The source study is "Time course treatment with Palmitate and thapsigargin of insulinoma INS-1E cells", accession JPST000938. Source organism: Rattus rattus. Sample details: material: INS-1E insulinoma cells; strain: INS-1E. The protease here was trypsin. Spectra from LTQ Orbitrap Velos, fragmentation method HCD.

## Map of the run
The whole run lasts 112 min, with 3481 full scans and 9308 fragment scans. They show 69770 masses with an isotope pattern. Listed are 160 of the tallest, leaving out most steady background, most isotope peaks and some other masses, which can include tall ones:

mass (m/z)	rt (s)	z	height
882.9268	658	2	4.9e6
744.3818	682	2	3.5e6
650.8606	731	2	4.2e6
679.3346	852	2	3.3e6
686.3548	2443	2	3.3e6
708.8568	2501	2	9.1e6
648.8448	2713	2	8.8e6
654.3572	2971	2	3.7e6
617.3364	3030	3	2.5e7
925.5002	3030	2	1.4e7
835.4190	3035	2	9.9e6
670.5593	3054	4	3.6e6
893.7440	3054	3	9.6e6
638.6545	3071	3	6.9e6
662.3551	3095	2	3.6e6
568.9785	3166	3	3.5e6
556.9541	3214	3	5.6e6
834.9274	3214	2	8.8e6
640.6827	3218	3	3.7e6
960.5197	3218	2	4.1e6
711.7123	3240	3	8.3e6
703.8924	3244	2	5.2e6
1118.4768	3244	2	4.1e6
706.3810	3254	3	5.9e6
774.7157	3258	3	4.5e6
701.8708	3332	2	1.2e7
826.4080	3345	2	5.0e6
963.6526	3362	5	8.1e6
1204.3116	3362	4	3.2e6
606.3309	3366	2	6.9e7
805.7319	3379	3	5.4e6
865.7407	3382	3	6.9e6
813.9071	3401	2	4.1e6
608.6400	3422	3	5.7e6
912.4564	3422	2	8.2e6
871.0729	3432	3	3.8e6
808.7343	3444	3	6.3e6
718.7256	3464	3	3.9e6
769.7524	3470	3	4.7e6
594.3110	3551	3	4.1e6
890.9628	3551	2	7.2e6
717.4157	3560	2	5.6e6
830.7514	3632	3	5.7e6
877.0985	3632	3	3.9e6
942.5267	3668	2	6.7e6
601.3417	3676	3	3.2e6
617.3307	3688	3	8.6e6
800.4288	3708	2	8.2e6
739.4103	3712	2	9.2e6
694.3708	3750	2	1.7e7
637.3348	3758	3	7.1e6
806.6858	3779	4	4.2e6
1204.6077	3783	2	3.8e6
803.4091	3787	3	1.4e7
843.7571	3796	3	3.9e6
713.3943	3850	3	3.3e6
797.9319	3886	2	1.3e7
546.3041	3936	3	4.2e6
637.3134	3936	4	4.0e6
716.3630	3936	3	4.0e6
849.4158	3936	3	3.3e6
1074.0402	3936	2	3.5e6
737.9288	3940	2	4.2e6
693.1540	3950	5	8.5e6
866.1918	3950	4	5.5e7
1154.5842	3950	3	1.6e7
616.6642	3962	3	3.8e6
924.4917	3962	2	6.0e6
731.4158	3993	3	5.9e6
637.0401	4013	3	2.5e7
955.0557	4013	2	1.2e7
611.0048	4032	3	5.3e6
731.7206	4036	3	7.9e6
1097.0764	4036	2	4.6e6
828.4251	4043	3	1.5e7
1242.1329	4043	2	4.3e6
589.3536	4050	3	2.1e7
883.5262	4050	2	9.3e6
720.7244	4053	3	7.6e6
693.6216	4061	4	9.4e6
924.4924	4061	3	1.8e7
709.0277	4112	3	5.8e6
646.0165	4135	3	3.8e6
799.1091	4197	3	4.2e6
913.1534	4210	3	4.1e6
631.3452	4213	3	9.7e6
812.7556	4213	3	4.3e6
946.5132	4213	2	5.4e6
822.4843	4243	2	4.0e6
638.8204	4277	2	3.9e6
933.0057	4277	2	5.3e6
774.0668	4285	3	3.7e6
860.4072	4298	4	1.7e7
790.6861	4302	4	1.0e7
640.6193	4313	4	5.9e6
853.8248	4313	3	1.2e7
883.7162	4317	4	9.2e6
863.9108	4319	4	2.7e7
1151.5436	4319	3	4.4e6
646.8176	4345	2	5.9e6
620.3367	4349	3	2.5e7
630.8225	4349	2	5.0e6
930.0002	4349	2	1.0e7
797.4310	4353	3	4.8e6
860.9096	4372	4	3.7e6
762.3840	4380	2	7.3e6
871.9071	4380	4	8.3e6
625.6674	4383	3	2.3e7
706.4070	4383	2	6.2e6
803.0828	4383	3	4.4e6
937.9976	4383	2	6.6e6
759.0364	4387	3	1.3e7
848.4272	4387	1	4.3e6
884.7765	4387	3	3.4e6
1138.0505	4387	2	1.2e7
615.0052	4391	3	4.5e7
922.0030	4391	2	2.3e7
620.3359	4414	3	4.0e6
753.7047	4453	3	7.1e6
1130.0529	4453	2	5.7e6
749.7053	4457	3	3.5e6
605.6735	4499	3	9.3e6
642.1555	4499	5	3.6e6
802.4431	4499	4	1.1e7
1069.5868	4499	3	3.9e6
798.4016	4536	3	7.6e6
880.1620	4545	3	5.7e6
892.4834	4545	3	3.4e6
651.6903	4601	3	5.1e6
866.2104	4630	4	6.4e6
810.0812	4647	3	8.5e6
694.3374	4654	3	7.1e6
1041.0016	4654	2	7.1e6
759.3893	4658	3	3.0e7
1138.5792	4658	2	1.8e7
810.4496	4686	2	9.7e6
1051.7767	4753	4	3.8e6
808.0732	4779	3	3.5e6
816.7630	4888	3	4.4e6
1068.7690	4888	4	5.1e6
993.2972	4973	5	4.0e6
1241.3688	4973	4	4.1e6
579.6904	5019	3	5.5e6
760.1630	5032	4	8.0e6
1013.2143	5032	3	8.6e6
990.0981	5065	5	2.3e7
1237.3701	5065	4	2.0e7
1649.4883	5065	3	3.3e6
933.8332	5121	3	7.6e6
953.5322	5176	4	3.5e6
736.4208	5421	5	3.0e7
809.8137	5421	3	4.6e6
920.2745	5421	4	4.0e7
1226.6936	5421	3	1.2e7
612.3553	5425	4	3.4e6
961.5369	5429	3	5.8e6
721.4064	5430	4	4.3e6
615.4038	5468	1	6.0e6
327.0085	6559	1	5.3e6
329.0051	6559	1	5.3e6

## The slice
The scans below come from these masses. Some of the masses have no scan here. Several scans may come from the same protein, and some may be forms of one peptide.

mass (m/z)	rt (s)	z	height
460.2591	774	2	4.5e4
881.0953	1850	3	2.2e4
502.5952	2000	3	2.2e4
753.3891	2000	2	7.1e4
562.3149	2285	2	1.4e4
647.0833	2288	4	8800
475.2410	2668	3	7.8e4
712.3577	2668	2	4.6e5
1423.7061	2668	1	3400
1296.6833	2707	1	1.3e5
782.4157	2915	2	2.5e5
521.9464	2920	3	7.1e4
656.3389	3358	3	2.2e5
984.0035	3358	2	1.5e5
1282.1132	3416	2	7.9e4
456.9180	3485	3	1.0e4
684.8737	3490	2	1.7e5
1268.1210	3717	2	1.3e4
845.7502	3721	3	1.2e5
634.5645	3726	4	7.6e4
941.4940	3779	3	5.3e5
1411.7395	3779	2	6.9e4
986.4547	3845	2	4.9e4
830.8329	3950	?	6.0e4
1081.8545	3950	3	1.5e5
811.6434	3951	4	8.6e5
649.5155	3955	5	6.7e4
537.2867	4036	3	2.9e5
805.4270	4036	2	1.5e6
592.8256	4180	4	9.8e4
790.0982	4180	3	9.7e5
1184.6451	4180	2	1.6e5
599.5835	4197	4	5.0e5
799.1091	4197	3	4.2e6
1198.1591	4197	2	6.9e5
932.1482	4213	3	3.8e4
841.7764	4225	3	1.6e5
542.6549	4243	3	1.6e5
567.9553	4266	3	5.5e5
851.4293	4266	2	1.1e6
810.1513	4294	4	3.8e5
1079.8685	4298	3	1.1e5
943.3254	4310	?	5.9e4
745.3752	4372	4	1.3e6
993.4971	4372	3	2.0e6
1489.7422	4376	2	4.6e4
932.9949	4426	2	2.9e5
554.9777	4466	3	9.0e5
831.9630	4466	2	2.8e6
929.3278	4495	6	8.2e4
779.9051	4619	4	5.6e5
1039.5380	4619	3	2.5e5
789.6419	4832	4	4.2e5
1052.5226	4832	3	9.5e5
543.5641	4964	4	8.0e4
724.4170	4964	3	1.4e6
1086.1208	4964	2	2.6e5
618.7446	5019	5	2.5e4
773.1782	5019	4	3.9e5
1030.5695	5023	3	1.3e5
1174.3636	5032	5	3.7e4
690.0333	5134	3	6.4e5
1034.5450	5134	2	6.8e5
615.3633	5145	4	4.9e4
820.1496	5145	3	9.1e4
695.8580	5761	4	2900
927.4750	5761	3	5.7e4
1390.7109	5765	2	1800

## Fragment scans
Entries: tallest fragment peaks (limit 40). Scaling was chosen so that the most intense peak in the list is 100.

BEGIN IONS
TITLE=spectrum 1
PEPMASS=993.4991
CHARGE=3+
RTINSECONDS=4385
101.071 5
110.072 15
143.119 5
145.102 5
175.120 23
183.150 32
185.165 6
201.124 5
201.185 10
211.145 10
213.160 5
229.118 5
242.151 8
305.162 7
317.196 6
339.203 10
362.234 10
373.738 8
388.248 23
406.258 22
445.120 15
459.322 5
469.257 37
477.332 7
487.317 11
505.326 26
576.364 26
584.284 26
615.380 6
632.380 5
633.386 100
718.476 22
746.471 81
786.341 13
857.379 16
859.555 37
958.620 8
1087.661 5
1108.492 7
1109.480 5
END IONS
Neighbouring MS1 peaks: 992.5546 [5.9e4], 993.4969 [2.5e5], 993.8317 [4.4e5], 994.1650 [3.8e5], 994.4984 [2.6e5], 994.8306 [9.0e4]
Rank 1: (+304.21)-TVAGIIVEPIQSEGGDNHASDDFFR
Confidence: 0.99
Matched peaks:
ion	m/z
immonium Q	101.071
immonium H	110.072
y1+	175.120
internal-PI-CO	183.150
internal-IV-CO	185.165
internal-VE-CO	201.124
internal-PI	211.145
internal-IV	213.160
internal-VE	229.118
internal-IQ	242.151
y2-NH3+	305.162
internal-PIQ	339.203
b1+	406.258
y3+	469.257
a2+	477.332
b2-H2O+	487.317
b2+	505.326
b3+	576.364
y4+	584.284
b4-H2O+	615.380
b4+	633.386
a5+	718.476
b5+	746.471
y6+	786.341
y7+	857.379
b6+	859.555
b7+	958.620
b8+	1087.661
y9+	1108.492
y9+ M+1	1109.480

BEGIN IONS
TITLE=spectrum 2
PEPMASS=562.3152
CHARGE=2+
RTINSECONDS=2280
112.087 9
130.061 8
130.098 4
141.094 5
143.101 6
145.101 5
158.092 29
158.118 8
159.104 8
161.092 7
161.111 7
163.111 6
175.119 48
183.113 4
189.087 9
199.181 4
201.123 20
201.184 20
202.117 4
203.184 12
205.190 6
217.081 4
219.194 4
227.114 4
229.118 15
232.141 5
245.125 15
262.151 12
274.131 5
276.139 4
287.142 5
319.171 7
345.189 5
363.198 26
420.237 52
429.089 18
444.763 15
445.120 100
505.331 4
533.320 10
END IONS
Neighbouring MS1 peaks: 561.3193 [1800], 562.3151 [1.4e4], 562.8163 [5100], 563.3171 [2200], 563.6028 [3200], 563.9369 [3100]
Rank 1: (+304.21)-DLLDTSR
Confidence: 0.99
Matched peaks:
ion	m/z
immonium R-NH3	112.087
y1-NH3+	158.092
y1+	175.119
y2-NH3+	245.125
y2+	262.151
y3-H2O+	345.189
y3+	363.198
b1+	420.237
a2+	505.331
b2+	533.320

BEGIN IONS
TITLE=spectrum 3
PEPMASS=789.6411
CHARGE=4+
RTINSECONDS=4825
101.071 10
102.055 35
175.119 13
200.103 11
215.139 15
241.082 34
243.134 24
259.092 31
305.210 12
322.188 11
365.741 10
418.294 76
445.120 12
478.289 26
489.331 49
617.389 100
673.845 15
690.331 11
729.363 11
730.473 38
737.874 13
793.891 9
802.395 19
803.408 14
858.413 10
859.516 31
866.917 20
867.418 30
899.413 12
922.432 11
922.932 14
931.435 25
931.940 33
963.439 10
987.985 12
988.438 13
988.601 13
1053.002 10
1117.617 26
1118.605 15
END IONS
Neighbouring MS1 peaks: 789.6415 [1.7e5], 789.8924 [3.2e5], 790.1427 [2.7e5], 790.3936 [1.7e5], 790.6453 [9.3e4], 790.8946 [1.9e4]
Rank 1: (+304.21)-IAQLEEELEEEQSNM(+15.99)ELLNDRFR
Confidence: 0.90
Matched peaks:
ion	m/z
immonium Q	101.071
immonium E	102.055
y1+	175.119
internal-AQ	200.103
internal-LE-CO	215.139
internal-EE-H2O	241.082
internal-LE	243.134
internal-EE	259.092
whole tag	305.210
y2+	322.188
b1+	418.294
y3+	478.289
b2+	489.331
b3+	617.389
y5-NH3+	690.331
b4+	730.473
y6-NH3+	803.408
b5+	859.516
y15-CH4SO++	931.435
y15-CH4SO++ M+1	931.940
y15++	963.439
b7+	1117.617
b7+ M+1	1118.605

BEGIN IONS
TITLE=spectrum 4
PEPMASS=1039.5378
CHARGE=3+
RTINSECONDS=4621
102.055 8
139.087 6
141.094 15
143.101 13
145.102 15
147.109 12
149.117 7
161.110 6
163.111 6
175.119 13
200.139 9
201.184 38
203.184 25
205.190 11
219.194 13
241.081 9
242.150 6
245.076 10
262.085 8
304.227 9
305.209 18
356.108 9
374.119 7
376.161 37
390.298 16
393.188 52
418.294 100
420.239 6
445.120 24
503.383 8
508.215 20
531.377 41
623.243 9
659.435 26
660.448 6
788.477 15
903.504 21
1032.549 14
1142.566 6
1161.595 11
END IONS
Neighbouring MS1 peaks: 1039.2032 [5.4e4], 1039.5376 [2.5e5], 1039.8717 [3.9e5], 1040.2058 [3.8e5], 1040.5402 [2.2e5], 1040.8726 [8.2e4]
Rank 1: (+304.21)-LLQEDEEM(+15.99)NILVNLSK(+304.21)DDW(+31.99)R
Confidence: 0.90
Matched peaks:
ion	m/z
immonium E	102.055
y1+	175.119
internal-LQ	242.150
internal-ED	245.076
internal-M(+15.99)N	262.085
whole tag	305.209
internal-EDE-H2O	356.108
internal-EDE	374.119
y2-NH3+	376.161
a1+	390.298
y2+	393.188
b1+	418.294
a2+	503.383
y3+	508.215
b2+	531.377
y4+	623.243
b3+	659.435
b3+ M+1	660.448
b4+	788.477
b5+	903.504
b6+	1032.549
y6+	1142.566
b7+	1161.595

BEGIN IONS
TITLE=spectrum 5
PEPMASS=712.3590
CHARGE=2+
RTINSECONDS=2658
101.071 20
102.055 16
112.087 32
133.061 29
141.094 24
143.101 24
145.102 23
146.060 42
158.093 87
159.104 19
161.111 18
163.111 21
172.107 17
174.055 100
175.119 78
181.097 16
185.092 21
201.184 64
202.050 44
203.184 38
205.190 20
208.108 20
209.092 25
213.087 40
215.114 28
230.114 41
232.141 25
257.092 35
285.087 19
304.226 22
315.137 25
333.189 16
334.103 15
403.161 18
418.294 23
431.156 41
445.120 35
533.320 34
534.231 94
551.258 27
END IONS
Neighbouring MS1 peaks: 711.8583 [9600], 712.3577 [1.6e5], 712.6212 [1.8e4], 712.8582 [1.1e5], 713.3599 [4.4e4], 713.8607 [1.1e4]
Rank 1: (+304.21)-LDQPDW(+31.99)TGR
Confidence: 0.90
Matched peaks:
ion	m/z
immonium Q	101.071
immonium R-NH3	112.087
y1-NH3+	158.093
y1+	175.119
y2-NH3+	215.114
y2+	232.141
y3+	333.189
b1+	418.294
internal-PDW(+31.99)	431.156
b2+	533.320
y4-NH3+	534.231
y4+	551.258

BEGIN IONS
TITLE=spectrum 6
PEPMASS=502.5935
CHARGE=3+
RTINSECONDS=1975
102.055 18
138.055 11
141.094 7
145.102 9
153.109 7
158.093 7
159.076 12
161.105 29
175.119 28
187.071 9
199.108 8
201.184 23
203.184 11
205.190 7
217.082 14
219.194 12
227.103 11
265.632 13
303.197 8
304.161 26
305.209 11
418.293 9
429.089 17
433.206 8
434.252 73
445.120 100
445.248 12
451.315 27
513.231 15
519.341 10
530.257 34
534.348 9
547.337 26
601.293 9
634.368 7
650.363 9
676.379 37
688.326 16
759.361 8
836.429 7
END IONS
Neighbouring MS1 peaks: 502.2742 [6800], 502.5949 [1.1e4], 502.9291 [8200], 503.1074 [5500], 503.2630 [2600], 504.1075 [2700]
Rank 1: (+304.21)-ELEAASAPEER
Confidence: 0.99
Matched peaks:
ion	m/z
immonium E	102.055
y1-NH3+	158.093
internal-AS	159.076
y1+	175.119
internal-PE-CO	199.108
internal-PE	227.103
y4++	265.632
y2+	304.161
whole tag	305.209
y3+	433.206
b1+	434.252
y4-NH3+	513.231
a2+	519.341
y4+	530.257
b2+	547.337
y5+	601.293
b3+	676.379
y6+	688.326
y7+	759.361

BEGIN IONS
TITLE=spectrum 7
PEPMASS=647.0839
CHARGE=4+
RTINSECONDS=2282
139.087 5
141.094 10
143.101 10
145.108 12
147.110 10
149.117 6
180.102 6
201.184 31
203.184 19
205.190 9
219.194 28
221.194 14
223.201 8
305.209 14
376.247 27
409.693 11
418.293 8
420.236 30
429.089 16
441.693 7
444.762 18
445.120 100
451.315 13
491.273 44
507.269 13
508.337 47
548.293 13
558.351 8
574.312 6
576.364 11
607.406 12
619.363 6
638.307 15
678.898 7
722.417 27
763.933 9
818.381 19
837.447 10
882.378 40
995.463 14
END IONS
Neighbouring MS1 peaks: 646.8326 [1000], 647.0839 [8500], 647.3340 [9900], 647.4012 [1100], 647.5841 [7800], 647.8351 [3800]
Rank 1: (+304.21)-ADM(+15.99)EDLM(+15.99)SSK(+304.21)DDVGK(+304.21)
Confidence: 0.99
Matched peaks:
ion	m/z
whole tag	305.209
b1+	376.247
y1+	451.315
b2+	491.273
y2+	508.337
b3-CH4SO+	574.312
y3+	607.406
b3+	638.307
y7++	678.898
b5-CH4SO+	818.381
y5+	837.447
b5+	882.378
b6+	995.463

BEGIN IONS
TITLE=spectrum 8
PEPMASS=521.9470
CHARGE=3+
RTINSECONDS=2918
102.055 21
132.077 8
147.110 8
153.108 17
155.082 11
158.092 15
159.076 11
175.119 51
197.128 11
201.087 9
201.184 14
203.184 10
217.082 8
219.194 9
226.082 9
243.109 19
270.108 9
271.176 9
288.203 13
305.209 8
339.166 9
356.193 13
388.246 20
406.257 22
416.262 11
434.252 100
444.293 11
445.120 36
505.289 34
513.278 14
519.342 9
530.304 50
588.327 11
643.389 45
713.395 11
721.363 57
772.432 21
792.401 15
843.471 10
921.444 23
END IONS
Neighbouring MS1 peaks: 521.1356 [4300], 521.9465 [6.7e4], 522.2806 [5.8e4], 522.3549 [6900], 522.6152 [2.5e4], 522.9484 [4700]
Rank 1: (+304.21)-EATDAELNQLR
Confidence: 0.99
Matched peaks:
ion	m/z
immonium E	102.055
y1-NH3+	158.092
y1+	175.119
internal-AE	201.087
internal-TD	217.082
internal-NQ	243.109
y2-NH3+	271.176
y2+	288.203
whole tag	305.209
internal-LNQ	356.193
a1+	406.257
y3+	416.262
b1+	434.252
b2+	505.289
y4-NH3+	513.278
y4+	530.304
b3-H2O+	588.327
y5+	643.389
b4+	721.363
y6+	772.432
b5+	792.401
y7+	843.471
b6+	921.444

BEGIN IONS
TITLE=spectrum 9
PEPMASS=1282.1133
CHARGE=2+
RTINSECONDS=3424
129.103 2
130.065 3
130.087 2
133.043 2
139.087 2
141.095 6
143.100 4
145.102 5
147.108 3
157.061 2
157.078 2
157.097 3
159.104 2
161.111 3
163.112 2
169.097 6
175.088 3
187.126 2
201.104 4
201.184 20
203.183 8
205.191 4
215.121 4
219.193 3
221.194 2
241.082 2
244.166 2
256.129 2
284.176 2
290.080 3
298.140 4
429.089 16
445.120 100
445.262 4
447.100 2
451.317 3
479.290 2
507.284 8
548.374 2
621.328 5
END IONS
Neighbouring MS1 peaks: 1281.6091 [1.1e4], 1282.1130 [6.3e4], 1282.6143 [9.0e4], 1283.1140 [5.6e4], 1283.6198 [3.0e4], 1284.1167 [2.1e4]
Rank 1: no confident match

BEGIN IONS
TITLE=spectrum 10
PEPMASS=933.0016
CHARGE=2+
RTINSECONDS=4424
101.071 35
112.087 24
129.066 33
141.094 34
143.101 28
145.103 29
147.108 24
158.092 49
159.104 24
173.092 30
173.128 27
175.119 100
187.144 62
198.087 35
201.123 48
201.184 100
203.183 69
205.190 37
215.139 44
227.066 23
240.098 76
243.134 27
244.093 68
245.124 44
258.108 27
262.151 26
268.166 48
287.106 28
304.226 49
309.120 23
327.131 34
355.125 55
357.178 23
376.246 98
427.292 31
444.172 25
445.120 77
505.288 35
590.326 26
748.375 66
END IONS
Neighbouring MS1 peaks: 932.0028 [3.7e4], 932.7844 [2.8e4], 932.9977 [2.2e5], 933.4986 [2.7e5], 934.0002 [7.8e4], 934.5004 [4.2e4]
Rank 1: (+304.21)-AEQDIATLEQSISR
Confidence: 0.90
Matched peaks:
ion	m/z
immonium Q	101.071
immonium R-NH3	112.087
y1-NH3+	158.092
y1+	175.119
y2-NH3+	245.124
y2+	262.151
internal-QDI	357.178
b1+	376.246
b2+	505.288
y5+	590.326
b4+	748.375

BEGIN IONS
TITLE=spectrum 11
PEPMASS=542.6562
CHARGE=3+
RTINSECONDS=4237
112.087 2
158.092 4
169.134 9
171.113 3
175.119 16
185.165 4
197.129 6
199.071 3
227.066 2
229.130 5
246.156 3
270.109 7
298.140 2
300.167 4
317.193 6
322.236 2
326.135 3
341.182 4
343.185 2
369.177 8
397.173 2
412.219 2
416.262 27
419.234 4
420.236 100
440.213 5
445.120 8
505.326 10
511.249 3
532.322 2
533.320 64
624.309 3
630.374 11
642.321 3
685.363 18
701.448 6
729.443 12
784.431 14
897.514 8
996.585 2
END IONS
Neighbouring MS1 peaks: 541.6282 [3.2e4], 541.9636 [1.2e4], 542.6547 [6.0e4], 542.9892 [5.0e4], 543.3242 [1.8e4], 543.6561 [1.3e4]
Rank 1: (+304.21)-DIPVLVAT(-18.01)DVAAR
Confidence: 0.45
Alternatives: (+304.21)-DIPVLVATD(-18.01)VAAR [0.40]
Matched peaks for the first candidate:
ion	m/z
immonium R-NH3	112.087
y1-NH3+	158.092
internal-PV-CO	169.134
internal-VA	171.113
y1+	175.119
internal-PV	197.129
internal-T(-18.01)D	199.071
y2-NH3+	229.130
y2+	246.156
internal-AT(-18.01)D	270.109
internal-T(-18.01)DV	298.140
y3-NH3+	300.167
y3+	317.193
y7++	343.185
internal-VAT(-18.01)D	369.177
y4+	416.262
b1+	420.236
a2+	505.326
b2+	533.320
b3+	630.374
y7+	685.363
a4+	701.448
b4+	729.443
y8+	784.431
y9+	897.514
y10+	996.585

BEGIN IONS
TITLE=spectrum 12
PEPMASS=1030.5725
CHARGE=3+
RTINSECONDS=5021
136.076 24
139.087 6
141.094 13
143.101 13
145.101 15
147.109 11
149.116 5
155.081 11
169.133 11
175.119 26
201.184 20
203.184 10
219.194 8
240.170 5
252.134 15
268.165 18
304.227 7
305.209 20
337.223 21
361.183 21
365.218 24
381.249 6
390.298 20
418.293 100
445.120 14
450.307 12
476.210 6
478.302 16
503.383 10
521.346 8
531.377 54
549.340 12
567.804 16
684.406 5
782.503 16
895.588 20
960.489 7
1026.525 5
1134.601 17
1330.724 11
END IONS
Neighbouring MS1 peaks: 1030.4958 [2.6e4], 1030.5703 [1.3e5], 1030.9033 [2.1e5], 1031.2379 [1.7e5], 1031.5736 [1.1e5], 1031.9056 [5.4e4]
Rank 1: (+304.21)-ILPPGLLAYLDSSDPVPEK(+304.21)DADR
Confidence: 0.90
Matched peaks:
ion	m/z
immonium Y	136.076
internal-PG	155.081
y1+	175.119
internal-PPG	252.134
internal-PGL	268.165
whole tag	305.209
y3+	361.183
internal-LPPG	365.218
internal-PGLL	381.249
a1+	390.298
b1+	418.293
y4+	476.210
internal-PPGLL	478.302
a2+	503.383
b2+	531.377
internal-PPGLLA	549.340
y7++	567.804
b5+	782.503
b6+	895.588
internal-PEK(+304.21)DAD	960.489
y7+	1134.601
y9+	1330.724

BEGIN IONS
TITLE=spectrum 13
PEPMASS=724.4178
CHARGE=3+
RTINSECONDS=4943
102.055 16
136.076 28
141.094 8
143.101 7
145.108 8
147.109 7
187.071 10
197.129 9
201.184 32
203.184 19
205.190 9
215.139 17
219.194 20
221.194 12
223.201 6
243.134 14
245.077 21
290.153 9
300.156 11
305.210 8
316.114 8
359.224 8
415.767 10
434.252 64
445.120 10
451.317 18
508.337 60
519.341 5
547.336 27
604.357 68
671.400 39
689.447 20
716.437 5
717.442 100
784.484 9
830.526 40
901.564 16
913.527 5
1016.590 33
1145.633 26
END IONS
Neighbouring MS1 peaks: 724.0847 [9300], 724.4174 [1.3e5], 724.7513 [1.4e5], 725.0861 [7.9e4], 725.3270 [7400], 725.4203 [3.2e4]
Rank 1: (+304.21)-EIGLLADEIEIYGK(+304.21)
Confidence: 0.99
Matched peaks:
ion	m/z
immonium E	102.055
immonium Y	136.076
internal-AD	187.071
internal-EI-CO	215.139
internal-EI	243.134
internal-DE	245.077
internal-LAD	300.156
whole tag	305.210
internal-ADE	316.114
b1+	434.252
y1+	451.317
y2+	508.337
a2+	519.341
b2+	547.336
b3+	604.357
y3+	671.400
a4+	689.447
b4+	717.442
y4+	784.484
b5+	830.526
b6+	901.564
y5+	913.527
b7+	1016.590
b8+	1145.633

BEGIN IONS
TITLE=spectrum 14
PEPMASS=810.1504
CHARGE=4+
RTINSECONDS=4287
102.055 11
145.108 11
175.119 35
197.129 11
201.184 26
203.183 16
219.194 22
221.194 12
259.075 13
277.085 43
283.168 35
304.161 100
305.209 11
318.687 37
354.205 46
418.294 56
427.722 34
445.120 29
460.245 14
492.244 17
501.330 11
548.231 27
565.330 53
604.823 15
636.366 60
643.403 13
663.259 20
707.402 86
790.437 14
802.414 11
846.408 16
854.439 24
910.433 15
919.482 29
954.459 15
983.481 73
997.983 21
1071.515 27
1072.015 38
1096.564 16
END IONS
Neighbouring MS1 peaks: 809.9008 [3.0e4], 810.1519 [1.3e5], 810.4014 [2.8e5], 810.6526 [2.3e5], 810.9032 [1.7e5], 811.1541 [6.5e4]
Rank 1: (+304.21)-LM(+15.99)AAM(+15.99)EIFSAQQQEDIK(+304.21)DEDER
Confidence: 0.99
Matched peaks:
ion	m/z
immonium E	102.055
y1+	175.119
internal-M(+15.99)E-H2O	259.075
internal-M(+15.99)E	277.085
y2+	304.161
whole tag	305.209
b1+	418.294
b2-CH4SO+	501.330
y4+	548.231
b2+	565.330
y7++	604.823
b3+	636.366
b4-CH4SO+	643.403
y5+	663.259
b4+	707.402
b5-CH4SO+	790.437
y11-NH3++	846.408
b5+	854.439
y12-NH3++	910.433
b6-CH4SO+	919.482
y13++	954.459
b6+	983.481
y14++	997.983
y15++	1071.515
y15++ M+1	1072.015
b7+	1096.564

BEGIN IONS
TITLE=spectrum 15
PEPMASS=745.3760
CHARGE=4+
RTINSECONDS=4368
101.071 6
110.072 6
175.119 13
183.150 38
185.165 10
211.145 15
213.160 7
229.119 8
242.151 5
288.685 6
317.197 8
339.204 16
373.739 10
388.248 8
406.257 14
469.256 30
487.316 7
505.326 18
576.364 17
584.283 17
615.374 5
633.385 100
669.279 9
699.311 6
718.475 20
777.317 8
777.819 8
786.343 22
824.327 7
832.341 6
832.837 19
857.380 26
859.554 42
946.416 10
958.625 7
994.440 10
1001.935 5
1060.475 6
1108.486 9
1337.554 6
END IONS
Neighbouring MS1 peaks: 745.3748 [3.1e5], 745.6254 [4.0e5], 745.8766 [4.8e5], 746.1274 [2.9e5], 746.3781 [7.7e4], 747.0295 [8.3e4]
Same neutral mass as scan 1, in a different charge state and at about the same time. Recurring here: scan 1's b6+, b7+, y1+, y3+, y4+, y6+, y7+ and y9+.
Rank 1: (+304.21)-TVAGIIVEPIQSEGGDNHASDDFFR
Confidence: 0.99
Matched peaks:
ion	m/z
immonium Q	101.071
immonium H	110.072
y1+	175.119
internal-PI-CO	183.150
internal-IV-CO	185.165
internal-PI	211.145
internal-IV	213.160
internal-VE	229.119
internal-IQ	242.151
internal-PIQ	339.204
b1+	406.257
y3+	469.256
b2-H2O+	487.316
b2+	505.326
b3+	576.364
y4+	584.283
b4-H2O+	615.374
b4+	633.385
y12++	669.279
y5+	699.311
y14++	777.317
y14++ M+1	777.819
y6+	786.343
y15-H2O++	832.341
y15-NH3++	832.837
y7+	857.380
b6+	859.554
y17++	946.416
b7+	958.625
y8+	994.440
y18-H2O++	1001.935
y19++	1060.475
y9+	1108.486
y12+	1337.554

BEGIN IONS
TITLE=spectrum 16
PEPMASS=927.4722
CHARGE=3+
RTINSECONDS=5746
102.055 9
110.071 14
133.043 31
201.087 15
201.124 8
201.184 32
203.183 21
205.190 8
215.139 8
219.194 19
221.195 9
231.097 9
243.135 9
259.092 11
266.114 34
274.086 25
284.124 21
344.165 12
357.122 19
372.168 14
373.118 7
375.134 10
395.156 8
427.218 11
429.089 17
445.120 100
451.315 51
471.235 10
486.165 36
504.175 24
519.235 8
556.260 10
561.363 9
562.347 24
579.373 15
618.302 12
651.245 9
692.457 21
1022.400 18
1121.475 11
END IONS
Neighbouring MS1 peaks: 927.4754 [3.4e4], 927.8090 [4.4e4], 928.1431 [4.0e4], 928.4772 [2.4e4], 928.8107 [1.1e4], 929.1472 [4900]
Rank 1: (+42.01)-AC(+57.02)TEFSFHVPSLEELAEVLQK(+304.21)
Confidence: 0.90
Matched peaks:
ion	m/z
immonium E	102.055
immonium H	110.071
immonium C(cam)	133.043
b2+	274.086
b3-H2O+	357.122
internal-SFH	372.168
b3+	375.134
internal-PSLE	427.218
y1+	451.315
internal-SFHV	471.235
b4-H2O+	486.165
b4+	504.175
internal-FSFH	519.235
internal-PSLEE	556.260
y2-H2O+	561.363
y2-NH3+	562.347
y2+	579.373
b5+	651.245
y3+	692.457
b8+	1022.400
b9+	1121.475

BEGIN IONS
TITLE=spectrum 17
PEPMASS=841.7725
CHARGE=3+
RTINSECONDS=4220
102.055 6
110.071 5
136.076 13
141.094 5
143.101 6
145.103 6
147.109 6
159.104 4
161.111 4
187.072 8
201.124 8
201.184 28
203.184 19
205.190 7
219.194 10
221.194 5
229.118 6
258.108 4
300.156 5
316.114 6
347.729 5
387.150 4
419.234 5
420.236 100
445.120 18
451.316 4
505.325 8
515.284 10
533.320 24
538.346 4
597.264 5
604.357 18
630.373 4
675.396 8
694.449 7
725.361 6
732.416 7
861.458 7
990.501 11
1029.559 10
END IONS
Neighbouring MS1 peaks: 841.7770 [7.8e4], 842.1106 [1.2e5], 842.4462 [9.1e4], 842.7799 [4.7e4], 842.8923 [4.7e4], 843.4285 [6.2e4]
Rank 1: (+304.21)-DIAAGEELLYDYGDRSK(+304.21)
Confidence: 0.99
Matched peaks:
ion	m/z
immonium E	102.055
immonium Y	136.076
internal-GE	187.072
internal-AGE	258.108
internal-GEE	316.114
y3++	347.729
internal-AGEE	387.150
b1+	420.236
y1+	451.316
a2+	505.325
y6++	515.284
b2+	533.320
y2+	538.346
b3+	604.357
b4+	675.396
y3+	694.449
b5+	732.416
b6+	861.458
b7+	990.501
y6+	1029.559

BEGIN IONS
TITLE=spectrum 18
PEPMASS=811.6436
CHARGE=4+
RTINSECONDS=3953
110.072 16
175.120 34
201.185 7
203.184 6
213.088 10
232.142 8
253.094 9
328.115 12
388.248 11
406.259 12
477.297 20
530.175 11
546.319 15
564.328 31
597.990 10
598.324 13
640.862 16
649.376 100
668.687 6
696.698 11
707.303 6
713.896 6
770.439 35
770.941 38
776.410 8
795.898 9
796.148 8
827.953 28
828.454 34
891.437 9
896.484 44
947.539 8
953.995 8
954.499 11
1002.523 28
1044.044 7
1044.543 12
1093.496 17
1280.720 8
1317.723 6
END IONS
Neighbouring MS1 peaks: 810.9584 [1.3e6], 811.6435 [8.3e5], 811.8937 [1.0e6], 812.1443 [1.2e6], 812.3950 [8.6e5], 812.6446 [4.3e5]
Rank 1: (+304.21)-TASPDDSDM(+15.99)PDHDLEPPRFAQLALER
Confidence: 0.99
Matched peaks:
ion	m/z
immonium H	110.072
y1+	175.120
internal-PD	213.088
internal-DH	253.094
internal-PDD	328.115
b1+	406.259
b2+	477.297
internal-PDDSD	530.175
b3-H2O+	546.319
b3+	564.328
y15+++	597.990
y15+++ M+1	598.324
y11-NH3++	640.862
y11++	649.376
y17+++	668.687
internal-PDHDLE	707.303
y12++	713.896
y13++	770.439
y13++ M+1	770.941
b5+	776.410
y14++	827.953
y14++ M+1	828.454
b6+	891.437
y15++	896.484
y8+	947.539
y16++	953.995
y16++ M+1	954.499
y17++	1002.523
b8+	1093.496
y11-NH3+	1280.720

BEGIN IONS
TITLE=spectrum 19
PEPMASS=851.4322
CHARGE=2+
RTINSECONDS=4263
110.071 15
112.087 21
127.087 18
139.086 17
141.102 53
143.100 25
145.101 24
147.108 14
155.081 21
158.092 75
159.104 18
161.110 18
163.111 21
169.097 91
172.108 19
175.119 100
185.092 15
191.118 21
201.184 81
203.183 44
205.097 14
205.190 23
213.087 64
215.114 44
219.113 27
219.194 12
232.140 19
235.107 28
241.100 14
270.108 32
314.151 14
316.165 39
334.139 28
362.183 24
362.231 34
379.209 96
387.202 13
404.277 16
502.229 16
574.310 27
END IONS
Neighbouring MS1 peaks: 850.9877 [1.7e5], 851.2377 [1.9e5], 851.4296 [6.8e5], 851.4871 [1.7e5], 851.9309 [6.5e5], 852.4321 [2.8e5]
Rank 1: (+304.21)-GPDFTPAFADFGR
Confidence: 0.90
Matched peaks:
ion	m/z
immonium R-NH3	112.087
y1-NH3+	158.092
y1+	175.119
y2-NH3+	215.114
y2+	232.140
internal-PAF	316.165
internal-FAD	334.139
y3-NH3+	362.183
b1+	362.231
y3+	379.209
internal-PAFA	387.202
internal-PAFAD	502.229
b3+	574.310

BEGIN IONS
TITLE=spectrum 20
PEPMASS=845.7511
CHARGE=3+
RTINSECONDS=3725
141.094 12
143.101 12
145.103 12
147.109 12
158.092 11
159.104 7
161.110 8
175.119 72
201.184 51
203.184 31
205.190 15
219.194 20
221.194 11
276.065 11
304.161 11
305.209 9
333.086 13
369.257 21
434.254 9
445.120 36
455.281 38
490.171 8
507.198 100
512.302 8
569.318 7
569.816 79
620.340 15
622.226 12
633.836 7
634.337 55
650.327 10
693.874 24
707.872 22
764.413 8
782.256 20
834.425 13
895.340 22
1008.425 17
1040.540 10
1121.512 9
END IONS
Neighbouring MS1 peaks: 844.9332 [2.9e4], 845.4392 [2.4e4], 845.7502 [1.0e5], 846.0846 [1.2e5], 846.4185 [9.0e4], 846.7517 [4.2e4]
Rank 1: (+304.21)-K(+304.21)GDNDEFLLLC(+57.02)DGC(+57.02)DR
Confidence: 0.99
Matched peaks:
ion	m/z
y1-NH3+	158.092
y1+	175.119
internal-C(+57.02)D	276.065
whole tag	305.209
internal-C(+57.02)DG	333.086
b1++	369.257
b3++	455.281
y4-NH3+	490.171
y4+	507.198
b4++	512.302
b5++	569.816
y5+	622.226
b6++	634.337
b7++	707.872
b8++	764.413
y6+	782.256
y7+	895.340
y8+	1008.425
y9+	1121.512

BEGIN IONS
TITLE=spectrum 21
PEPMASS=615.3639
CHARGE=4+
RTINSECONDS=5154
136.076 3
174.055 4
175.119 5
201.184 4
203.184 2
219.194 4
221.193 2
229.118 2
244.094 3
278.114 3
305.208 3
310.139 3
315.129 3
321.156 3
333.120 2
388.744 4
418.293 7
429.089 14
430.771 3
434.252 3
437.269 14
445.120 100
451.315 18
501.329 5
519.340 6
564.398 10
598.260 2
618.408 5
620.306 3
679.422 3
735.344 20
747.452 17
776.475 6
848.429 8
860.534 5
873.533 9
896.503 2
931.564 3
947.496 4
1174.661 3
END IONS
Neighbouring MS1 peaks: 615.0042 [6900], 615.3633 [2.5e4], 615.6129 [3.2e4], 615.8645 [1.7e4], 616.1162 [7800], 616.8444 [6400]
Rank 1: (+304.21)-LTVELAQDLLANPPDLK(+304.21)
Confidence: 0.99
Matched peaks:
ion	m/z
whole tag	305.208
internal-PPD	310.139
internal-AQD	315.129
y4++	388.744
b1+	418.293
y5++	437.269
y1+	451.315
b2-H2O+	501.329
b2+	519.340
y2+	564.398
b3+	618.408
y3+	679.422
b4+	747.452
y4+	776.475
b5+	860.534
y5+	873.533
b6+	931.564
b8+	1174.661

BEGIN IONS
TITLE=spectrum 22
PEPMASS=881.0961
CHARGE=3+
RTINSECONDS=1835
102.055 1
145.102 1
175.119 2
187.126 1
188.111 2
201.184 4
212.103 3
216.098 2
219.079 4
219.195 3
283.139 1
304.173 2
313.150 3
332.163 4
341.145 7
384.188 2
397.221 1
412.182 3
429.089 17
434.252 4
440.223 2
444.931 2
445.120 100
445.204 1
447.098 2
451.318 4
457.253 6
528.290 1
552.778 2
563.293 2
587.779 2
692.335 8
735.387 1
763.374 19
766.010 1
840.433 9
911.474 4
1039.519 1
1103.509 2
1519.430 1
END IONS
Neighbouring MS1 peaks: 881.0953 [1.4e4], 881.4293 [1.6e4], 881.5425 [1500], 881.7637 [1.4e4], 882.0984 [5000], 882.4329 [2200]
Rank 1: (+304.21)-EEEAPGGEAAASQAQAPTNAPGGAR
Confidence: 0.90
Matched peaks:
ion	m/z
immonium E	102.055
y1+	175.119
internal-PGG	212.103
internal-NAP	283.139
y7-NH3++	313.150
internal-PGGE	341.145
internal-APTN	384.188
internal-PGGEA	412.182
b1+	434.252
y5-NH3+	440.223
y5+	457.253
y6+	528.290
b2+	563.293
b3+	692.335
a4+	735.387
b4+	763.374
y9+	840.433
y10+	911.474
y11+	1039.519
b8+	1103.509

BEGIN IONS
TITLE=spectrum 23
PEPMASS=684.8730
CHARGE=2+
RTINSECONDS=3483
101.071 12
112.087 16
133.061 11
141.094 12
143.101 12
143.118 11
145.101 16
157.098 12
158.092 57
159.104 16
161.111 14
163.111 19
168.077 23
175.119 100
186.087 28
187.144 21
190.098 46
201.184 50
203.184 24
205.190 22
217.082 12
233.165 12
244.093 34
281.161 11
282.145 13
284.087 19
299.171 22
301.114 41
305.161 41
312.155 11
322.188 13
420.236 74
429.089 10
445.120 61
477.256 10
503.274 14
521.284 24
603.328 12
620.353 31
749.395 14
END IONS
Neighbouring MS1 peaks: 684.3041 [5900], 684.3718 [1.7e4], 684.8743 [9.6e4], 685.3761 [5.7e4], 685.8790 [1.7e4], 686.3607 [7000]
Rank 1: (+304.21)-DTIDQGLFR
Confidence: 0.99
Matched peaks:
ion	m/z
immonium Q	101.071
immonium R-NH3	112.087
y1-NH3+	158.092
y1+	175.119
internal-QGL	299.171
internal-DQG	301.114
y2-NH3+	305.161
y2+	322.188
b1+	420.236
b2-H2O+	503.274
b2+	521.284
y5-NH3+	603.328
y5+	620.353
b4+	749.395

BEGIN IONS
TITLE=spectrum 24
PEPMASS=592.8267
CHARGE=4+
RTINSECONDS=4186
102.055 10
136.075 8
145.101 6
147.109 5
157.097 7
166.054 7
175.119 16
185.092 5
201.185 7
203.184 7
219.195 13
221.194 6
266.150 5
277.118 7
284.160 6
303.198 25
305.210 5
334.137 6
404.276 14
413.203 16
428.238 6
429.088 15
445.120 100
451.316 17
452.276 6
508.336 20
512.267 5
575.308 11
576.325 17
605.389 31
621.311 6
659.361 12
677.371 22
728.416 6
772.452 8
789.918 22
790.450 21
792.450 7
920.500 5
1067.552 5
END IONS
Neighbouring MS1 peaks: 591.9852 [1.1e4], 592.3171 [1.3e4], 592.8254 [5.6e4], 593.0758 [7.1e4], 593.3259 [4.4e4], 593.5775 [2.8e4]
Rank 1: (+304.21)-VGDTIPSVEVFEGEPGK(+304.21)
Confidence: 0.99
Matched peaks:
ion	m/z
immonium E	102.055
internal-PS-CO	157.097
internal-PS	185.092
internal-PSV-H2O	266.150
internal-FE	277.118
internal-PSV	284.160
y3++	303.198
whole tag	305.210
internal-FEG	334.137
b1+	404.276
internal-PSVE	413.203
y1+	451.316
y2+	508.336
internal-PSVEV	512.267
y8-NH3++	575.308
b3+	576.325
y3+	605.389
b4-H2O+	659.361
b4+	677.371
b5-H2O+	772.452
y12++	789.918
b5+	790.450
y6+	920.500
y7+	1067.552

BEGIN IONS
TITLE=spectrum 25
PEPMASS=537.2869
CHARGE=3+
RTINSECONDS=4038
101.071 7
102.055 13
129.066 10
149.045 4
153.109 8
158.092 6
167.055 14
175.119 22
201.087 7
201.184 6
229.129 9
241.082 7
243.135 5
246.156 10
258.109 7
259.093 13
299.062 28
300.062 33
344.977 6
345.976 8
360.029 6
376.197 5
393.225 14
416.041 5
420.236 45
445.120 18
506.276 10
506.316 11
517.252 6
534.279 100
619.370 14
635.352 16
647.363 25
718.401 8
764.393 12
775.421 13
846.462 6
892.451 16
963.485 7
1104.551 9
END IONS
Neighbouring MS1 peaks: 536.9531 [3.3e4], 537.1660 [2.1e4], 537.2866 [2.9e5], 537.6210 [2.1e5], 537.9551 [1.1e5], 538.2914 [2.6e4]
Rank 1: (+304.21)-N(+0.98)NLAGAEELFAR
Confidence: 0.95
Alternatives: (+304.21)-NN(+0.98)LAGAEELFAR [0.05]
Matched peaks for the first candidate:
ion	m/z
internal-AG-CO	101.071
immonium E	102.055
internal-AG	129.066
y1-NH3+	158.092
y1+	175.119
internal-AE	201.087
y2-NH3+	229.129
internal-EE-H2O	241.082
internal-EL	243.135
y2+	246.156
internal-GAE	258.109
internal-EE	259.093
y3-NH3+	376.197
y3+	393.225
b1+	420.236
y4+	506.316
b2-NH3+	517.252
b2+	534.279
a3+	619.370
y5+	635.352
b3+	647.363
b4+	718.401
y6+	764.393
b5+	775.421
b6+	846.462
y8+	892.451
y9+	963.485
b8+	1104.551

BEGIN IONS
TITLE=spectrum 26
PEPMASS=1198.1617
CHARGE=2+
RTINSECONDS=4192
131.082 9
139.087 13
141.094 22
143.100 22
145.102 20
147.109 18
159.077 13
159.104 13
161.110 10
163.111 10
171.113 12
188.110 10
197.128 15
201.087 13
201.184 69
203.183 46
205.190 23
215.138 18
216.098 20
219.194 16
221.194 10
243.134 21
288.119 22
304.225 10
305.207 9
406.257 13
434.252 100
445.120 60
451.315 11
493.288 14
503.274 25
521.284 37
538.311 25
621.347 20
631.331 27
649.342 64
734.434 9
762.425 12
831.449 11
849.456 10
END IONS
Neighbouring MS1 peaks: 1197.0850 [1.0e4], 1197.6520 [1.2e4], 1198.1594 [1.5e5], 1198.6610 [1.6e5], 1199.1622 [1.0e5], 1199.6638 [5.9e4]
Rank 1: (+304.21)-ESQISAEIELLPTNDK(+304.21)
Confidence: 0.90
Matched peaks:
ion	m/z
internal-SAE	288.119
whole tag	305.207
a1+	406.257
b1+	434.252
y1+	451.315
a2+	493.288
b2-H2O+	503.274
b2+	521.284
a3+	621.347
b3-H2O+	631.331
b3+	649.342
a4+	734.434
b4+	762.425
b5-H2O+	831.449
b5+	849.456

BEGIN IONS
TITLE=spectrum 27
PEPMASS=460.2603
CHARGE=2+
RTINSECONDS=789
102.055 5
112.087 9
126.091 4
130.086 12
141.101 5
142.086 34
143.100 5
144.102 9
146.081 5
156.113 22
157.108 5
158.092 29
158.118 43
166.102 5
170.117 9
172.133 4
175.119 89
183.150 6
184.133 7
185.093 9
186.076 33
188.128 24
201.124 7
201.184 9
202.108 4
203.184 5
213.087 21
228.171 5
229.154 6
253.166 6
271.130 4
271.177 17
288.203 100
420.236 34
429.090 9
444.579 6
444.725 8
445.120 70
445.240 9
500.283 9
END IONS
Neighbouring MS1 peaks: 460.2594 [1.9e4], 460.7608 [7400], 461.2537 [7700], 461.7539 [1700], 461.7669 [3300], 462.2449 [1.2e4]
Rank 1: unidentified

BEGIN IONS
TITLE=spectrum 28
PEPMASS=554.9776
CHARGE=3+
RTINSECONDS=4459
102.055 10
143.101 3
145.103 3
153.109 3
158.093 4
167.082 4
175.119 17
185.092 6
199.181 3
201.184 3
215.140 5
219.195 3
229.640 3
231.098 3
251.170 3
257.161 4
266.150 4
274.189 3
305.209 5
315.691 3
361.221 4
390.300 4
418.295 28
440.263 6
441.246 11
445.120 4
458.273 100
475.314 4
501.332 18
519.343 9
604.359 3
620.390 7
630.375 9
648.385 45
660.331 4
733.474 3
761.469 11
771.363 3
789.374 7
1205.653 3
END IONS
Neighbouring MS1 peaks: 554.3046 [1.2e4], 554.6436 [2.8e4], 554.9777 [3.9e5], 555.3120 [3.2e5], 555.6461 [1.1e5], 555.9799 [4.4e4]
Rank 1: (+304.21)-LTELLESDPSVR
Confidence: 0.99
Matched peaks:
ion	m/z
immonium E	102.055
y1-NH3+	158.093
internal-PS-H2O	167.082
y1+	175.119
internal-PS	185.092
y4++	229.640
internal-TE	231.098
y2-NH3+	257.161
y2+	274.189
whole tag	305.209
y3+	361.221
a1+	390.300
b1+	418.295
y4-H2O+	440.263
y4-NH3+	441.246
y4+	458.273
b2-H2O+	501.332
b2+	519.343
a3+	620.390
b3-H2O+	630.375
b3+	648.385
y6+	660.331
a4+	733.474
b4+	761.469
y7-H2O+	771.363
y7+	789.374
b8+	1205.653

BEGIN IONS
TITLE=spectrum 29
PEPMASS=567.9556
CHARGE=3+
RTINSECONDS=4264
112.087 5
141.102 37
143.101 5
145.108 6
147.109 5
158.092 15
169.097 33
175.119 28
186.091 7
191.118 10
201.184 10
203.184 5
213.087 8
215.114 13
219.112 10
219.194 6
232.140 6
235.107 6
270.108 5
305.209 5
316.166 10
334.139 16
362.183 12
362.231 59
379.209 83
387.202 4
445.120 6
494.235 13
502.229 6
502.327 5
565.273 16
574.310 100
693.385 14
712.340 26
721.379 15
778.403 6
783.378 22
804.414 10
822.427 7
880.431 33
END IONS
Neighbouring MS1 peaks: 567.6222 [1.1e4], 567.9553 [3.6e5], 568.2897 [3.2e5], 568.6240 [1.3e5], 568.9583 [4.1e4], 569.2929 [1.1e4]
The same neutral mass as scan 19, in a different charge state and at about the same time. Recurring here: that scan's b1+, b3+, y1+, y2+ and y3+.
Rank 1: (+304.21)-GPDFTPAFADFGR
Confidence: 0.99
Matched peaks:
ion	m/z
immonium R-NH3	112.087
internal-PA-CO	141.102
y1-NH3+	158.092
internal-PA	169.097
y1+	175.119
internal-AF-CO	191.118
internal-PD	213.087
y2-NH3+	215.114
internal-AF	219.112
y2+	232.140
whole tag	305.209
internal-PAF	316.166
internal-FAD	334.139
y3-NH3+	362.183
b1+	362.231
y3+	379.209
internal-PAFA	387.202
y4+	494.235
internal-PAFAD	502.229
y5+	565.273
b3+	574.310
a4+	693.385
y6+	712.340
b4+	721.379
y7+	783.378
b5-H2O+	804.414
b5+	822.427
y8+	880.431

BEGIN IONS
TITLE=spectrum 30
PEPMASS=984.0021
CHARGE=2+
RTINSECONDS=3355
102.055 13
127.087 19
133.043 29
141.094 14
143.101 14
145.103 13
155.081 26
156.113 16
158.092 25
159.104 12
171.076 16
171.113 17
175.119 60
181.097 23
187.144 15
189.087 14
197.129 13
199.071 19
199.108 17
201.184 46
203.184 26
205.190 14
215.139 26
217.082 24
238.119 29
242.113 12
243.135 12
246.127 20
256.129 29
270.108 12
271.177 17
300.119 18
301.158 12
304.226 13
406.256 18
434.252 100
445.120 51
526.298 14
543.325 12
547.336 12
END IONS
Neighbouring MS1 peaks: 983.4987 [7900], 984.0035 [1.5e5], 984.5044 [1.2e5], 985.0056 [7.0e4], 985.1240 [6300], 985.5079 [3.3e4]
Rank 1: (+304.21)-EIESTDTAC(+57.02)IGPTLR
Confidence: 0.90
Matched peaks:
ion	m/z
immonium E	102.055
immonium C(cam)	133.043
y1-NH3+	158.092
y1+	175.119
internal-GPT-H2O	238.119
internal-GPT	256.129
y2-NH3+	271.177
a1+	406.256
b1+	434.252
y5-NH3+	526.298
y5+	543.325
b2+	547.336

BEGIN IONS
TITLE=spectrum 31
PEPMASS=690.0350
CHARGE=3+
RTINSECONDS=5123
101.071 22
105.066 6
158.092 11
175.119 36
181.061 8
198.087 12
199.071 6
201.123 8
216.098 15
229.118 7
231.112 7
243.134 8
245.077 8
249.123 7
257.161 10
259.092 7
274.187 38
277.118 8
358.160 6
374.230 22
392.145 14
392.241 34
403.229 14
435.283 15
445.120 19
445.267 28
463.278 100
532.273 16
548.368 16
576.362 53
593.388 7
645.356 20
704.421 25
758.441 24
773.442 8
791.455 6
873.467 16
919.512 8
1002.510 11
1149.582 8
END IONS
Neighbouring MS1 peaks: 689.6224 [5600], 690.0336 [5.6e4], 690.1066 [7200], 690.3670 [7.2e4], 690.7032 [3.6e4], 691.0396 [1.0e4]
Rank 1: (+304.21)-SALQSQFEDLLEEVR
Confidence: 0.99
Matched peaks:
ion	m/z
immonium Q	101.071
y1-NH3+	158.092
y1+	175.119
internal-QS-H2O	198.087
internal-DL-CO	201.123
internal-QS	216.098
internal-DL	229.118
internal-LE	243.134
internal-ED	245.077
internal-FE-CO	249.123
y2-NH3+	257.161
internal-EE	259.092
y2+	274.187
internal-FE	277.118
internal-EDL	358.160
internal-FED	392.145
b1+	392.241
y3+	403.229
a2+	435.283
b2-H2O+	445.267
b2+	463.278
y4+	532.273
a3+	548.368
b3+	576.362
y5+	645.356
b4+	704.421
y6+	758.441
b5-H2O+	773.442
b5+	791.455
y7+	873.467
b6+	919.512
y8+	1002.510
y9+	1149.582

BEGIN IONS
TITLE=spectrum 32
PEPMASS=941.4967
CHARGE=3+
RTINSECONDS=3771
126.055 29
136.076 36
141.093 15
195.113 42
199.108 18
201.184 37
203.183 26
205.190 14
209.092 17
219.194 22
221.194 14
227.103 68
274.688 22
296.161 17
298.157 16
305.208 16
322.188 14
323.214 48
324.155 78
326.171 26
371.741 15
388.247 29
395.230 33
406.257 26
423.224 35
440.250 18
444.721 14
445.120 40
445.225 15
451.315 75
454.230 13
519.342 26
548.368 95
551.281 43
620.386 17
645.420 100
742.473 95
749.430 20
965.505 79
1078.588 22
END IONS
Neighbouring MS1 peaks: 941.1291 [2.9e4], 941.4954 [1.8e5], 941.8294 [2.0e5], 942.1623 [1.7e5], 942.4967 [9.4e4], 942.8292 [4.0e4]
Rank 1: (+304.21)-TLTETDLYC(+57.02)EPPEVQPPPK(+304.21)
Confidence: 0.99
Matched peaks:
ion	m/z
immonium Y	136.076
internal-PP	195.113
internal-EP-CO	199.108
internal-EP-H2O	209.092
internal-EP	227.103
y2++	274.688
whole tag	305.208
y3++	323.214
internal-EPP	324.155
internal-PEV	326.171
y4++	371.741
b1+	406.257
internal-PPEV	423.224
internal-LTET	445.225
y1+	451.315
internal-PEVQ	454.230
b2+	519.342
y2+	548.368
internal-PPEVQ	551.281
b3+	620.386
y3+	645.420
y4+	742.473
b4+	749.430
b6+	965.505
b7+	1078.588

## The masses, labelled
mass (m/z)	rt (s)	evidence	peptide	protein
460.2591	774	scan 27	unassigned	-
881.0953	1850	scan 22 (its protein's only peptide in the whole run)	(+304.21)-EEEAPGGEAAASQAQAPTNAPGGAR	Pole4 (rests on one peptide)
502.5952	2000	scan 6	(+304.21)-ELEAASAPEER	Eif4g3
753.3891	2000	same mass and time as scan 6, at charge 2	(+304.21)-ELEAASAPEER	Eif4g3
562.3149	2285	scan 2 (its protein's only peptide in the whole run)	(+304.21)-DLLDTSR	Kmt2c (rests on one peptide)
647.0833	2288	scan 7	(+304.21)-ADM(+15.99)EDLM(+15.99)SSK(+304.21)DDVGK(+304.21)	Myh10
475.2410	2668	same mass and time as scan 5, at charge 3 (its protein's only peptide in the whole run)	(+304.21)-LDQPDW(+31.99)TGR	Necap1 (rests on one peptide)
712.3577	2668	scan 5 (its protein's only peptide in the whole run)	(+304.21)-LDQPDW(+31.99)TGR	Necap1 (rests on one peptide)
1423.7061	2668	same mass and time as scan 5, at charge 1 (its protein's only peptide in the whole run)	(+304.21)-LDQPDW(+31.99)TGR	Necap1 (rests on one peptide)
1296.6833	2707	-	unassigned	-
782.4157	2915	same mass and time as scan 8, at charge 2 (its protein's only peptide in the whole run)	(+304.21)-EATDAELNQLR	Golga3 (rests on one peptide)
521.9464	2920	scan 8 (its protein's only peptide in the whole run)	(+304.21)-EATDAELNQLR	Golga3 (rests on one peptide)
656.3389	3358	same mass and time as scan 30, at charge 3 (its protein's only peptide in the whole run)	(+304.21)-EIESTDTAC(+57.02)IGPTLR	Exoc6b (rests on one peptide)
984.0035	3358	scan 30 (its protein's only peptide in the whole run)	(+304.21)-EIESTDTAC(+57.02)IGPTLR	Exoc6b (rests on one peptide)
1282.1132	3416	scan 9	unassigned	-
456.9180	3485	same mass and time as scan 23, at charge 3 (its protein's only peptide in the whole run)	(+304.21)-DTIDQGLFR	Eif2ak4 (rests on one peptide)
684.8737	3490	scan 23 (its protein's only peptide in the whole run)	(+304.21)-DTIDQGLFR	Eif2ak4 (rests on one peptide)
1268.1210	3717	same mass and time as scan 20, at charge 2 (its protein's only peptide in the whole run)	(+304.21)-K(+304.21)GDNDEFLLLC(+57.02)DGC(+57.02)DR	Baz2a (rests on one peptide)
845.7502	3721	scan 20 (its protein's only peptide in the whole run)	(+304.21)-K(+304.21)GDNDEFLLLC(+57.02)DGC(+57.02)DR	Baz2a (rests on one peptide)
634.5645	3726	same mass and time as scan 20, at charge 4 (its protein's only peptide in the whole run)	(+304.21)-K(+304.21)GDNDEFLLLC(+57.02)DGC(+57.02)DR	Baz2a (rests on one peptide)
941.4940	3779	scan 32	(+304.21)-TLTETDLYC(+57.02)EPPEVQPPPK(+304.21)	Plxnb2
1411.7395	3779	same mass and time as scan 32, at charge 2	(+304.21)-TLTETDLYC(+57.02)EPPEVQPPPK(+304.21)	Plxnb2
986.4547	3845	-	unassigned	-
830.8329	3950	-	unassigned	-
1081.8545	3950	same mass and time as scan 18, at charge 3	(+304.21)-TASPDDSDM(+15.99)PDHDLEPPRFAQLALER	Ubr5
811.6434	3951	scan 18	(+304.21)-TASPDDSDM(+15.99)PDHDLEPPRFAQLALER	Ubr5
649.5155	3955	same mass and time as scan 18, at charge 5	(+304.21)-TASPDDSDM(+15.99)PDHDLEPPRFAQLALER	Ubr5
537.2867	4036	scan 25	(+304.21)-N(+0.98)NLAGAEELFAR (site uncertain)	Cltc
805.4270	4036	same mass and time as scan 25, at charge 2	(+304.21)-N(+0.98)NLAGAEELFAR (site uncertain)	Cltc
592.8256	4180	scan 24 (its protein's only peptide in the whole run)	(+304.21)-VGDTIPSVEVFEGEPGK(+304.21)	Prdx5 (rests on one peptide)
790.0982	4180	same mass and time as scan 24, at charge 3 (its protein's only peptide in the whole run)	(+304.21)-VGDTIPSVEVFEGEPGK(+304.21)	Prdx5 (rests on one peptide)
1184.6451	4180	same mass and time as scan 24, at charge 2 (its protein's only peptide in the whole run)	(+304.21)-VGDTIPSVEVFEGEPGK(+304.21)	Prdx5 (rests on one peptide)
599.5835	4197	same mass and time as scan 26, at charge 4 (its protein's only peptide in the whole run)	(+304.21)-ESQISAEIELLPTNDK(+304.21)	Ap2m1 (rests on one peptide)
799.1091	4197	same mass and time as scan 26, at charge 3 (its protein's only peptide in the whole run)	(+304.21)-ESQISAEIELLPTNDK(+304.21)	Ap2m1 (rests on one peptide)
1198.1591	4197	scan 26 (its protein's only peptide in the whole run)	(+304.21)-ESQISAEIELLPTNDK(+304.21)	Ap2m1 (rests on one peptide)
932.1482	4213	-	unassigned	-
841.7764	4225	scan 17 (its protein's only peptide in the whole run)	(+304.21)-DIAAGEELLYDYGDRSK(+304.21)	Kmt5a (rests on one peptide)
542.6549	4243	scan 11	(+304.21)-DIPVLVAT(-18.01)DVAAR (site uncertain)	Ddx42
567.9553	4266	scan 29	(+304.21)-GPDFTPAFADFGR	Eif4g3
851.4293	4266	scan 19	(+304.21)-GPDFTPAFADFGR	Eif4g3
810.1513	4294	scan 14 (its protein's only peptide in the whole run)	(+304.21)-LM(+15.99)AAM(+15.99)EIFSAQQQEDIK(+304.21)DEDER	Faf1 (rests on one peptide)
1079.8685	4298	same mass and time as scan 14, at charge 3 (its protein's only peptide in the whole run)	(+304.21)-LM(+15.99)AAM(+15.99)EIFSAQQQEDIK(+304.21)DEDER	Faf1 (rests on one peptide)
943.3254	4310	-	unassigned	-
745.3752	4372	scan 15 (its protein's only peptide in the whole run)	(+304.21)-TVAGIIVEPIQSEGGDNHASDDFFR	Abat (rests on one peptide)
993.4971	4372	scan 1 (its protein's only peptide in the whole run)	(+304.21)-TVAGIIVEPIQSEGGDNHASDDFFR	Abat (rests on one peptide)
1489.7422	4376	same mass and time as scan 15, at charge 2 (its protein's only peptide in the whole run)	(+304.21)-TVAGIIVEPIQSEGGDNHASDDFFR	Abat (rests on one peptide)
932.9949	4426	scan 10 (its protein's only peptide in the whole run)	(+304.21)-AEQDIATLEQSISR	Lrrfip2 (rests on one peptide)
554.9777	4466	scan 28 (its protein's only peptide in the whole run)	(+304.21)-LTELLESDPSVR	Slc30a9 (rests on one peptide)
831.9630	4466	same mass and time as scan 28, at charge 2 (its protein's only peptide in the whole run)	(+304.21)-LTELLESDPSVR	Slc30a9 (rests on one peptide)
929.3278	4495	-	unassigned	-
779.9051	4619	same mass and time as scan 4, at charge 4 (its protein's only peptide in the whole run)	(+304.21)-LLQEDEEM(+15.99)NILVNLSK(+304.21)DDW(+31.99)R	Pde1c (rests on one peptide)
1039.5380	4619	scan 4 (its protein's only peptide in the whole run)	(+304.21)-LLQEDEEM(+15.99)NILVNLSK(+304.21)DDW(+31.99)R	Pde1c (rests on one peptide)
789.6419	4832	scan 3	(+304.21)-IAQLEEELEEEQSNM(+15.99)ELLNDRFR	Myh10
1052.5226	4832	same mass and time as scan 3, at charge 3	(+304.21)-IAQLEEELEEEQSNM(+15.99)ELLNDRFR	Myh10
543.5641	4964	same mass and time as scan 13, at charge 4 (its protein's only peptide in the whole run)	(+304.21)-EIGLLADEIEIYGK(+304.21)	Mthfd1l (rests on one peptide)
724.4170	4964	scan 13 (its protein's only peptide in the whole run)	(+304.21)-EIGLLADEIEIYGK(+304.21)	Mthfd1l (rests on one peptide)
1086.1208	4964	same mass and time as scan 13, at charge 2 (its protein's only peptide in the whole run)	(+304.21)-EIGLLADEIEIYGK(+304.21)	Mthfd1l (rests on one peptide)
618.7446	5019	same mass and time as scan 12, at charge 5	(+304.21)-ILPPGLLAYLDSSDPVPEK(+304.21)DADR	Dnajc13
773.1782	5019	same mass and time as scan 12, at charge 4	(+304.21)-ILPPGLLAYLDSSDPVPEK(+304.21)DADR	Dnajc13
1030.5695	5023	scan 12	(+304.21)-ILPPGLLAYLDSSDPVPEK(+304.21)DADR	Dnajc13
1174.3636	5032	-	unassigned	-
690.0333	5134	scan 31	(+304.21)-SALQSQFEDLLEEVR	Akap9
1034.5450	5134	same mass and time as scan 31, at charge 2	(+304.21)-SALQSQFEDLLEEVR	Akap9
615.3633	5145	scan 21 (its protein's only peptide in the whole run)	(+304.21)-LTVELAQDLLANPPDLK(+304.21)	Zswim8 (rests on one peptide)
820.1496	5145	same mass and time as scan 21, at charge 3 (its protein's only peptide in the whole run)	(+304.21)-LTVELAQDLLANPPDLK(+304.21)	Zswim8 (rests on one peptide)
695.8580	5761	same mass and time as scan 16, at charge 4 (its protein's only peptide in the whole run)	(+42.01)-AC(+57.02)TEFSFHVPSLEELAEVLQK(+304.21)	Ester hydrolase C11orf54 homolog (Q5U2Q3) (rests on one peptide)
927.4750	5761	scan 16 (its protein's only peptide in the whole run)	(+42.01)-AC(+57.02)TEFSFHVPSLEELAEVLQK(+304.21)	Ester hydrolase C11orf54 homolog (Q5U2Q3) (rests on one peptide)
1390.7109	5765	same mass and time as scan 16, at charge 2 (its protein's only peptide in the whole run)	(+42.01)-AC(+57.02)TEFSFHVPSLEELAEVLQK(+304.21)	Ester hydrolase C11orf54 homolog (Q5U2Q3) (rests on one peptide)

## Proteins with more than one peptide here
- Scans 3 and 7: 2 peptides of Myosin-10 (Myh10, Q9JLT0, Rattus norvegicus). These scans cover residues 1511-1525 and 1738-1760 of its 1976 residues.
- Scans 6, 19 and 29: 2 peptides of Eukaryotic translation initiation factor 4 gamma, 3 (Eif4g3, A0A8I6A378, Rattus norvegicus). These scans cover residues 859-871 and 1046-1056 of its 1769 residues.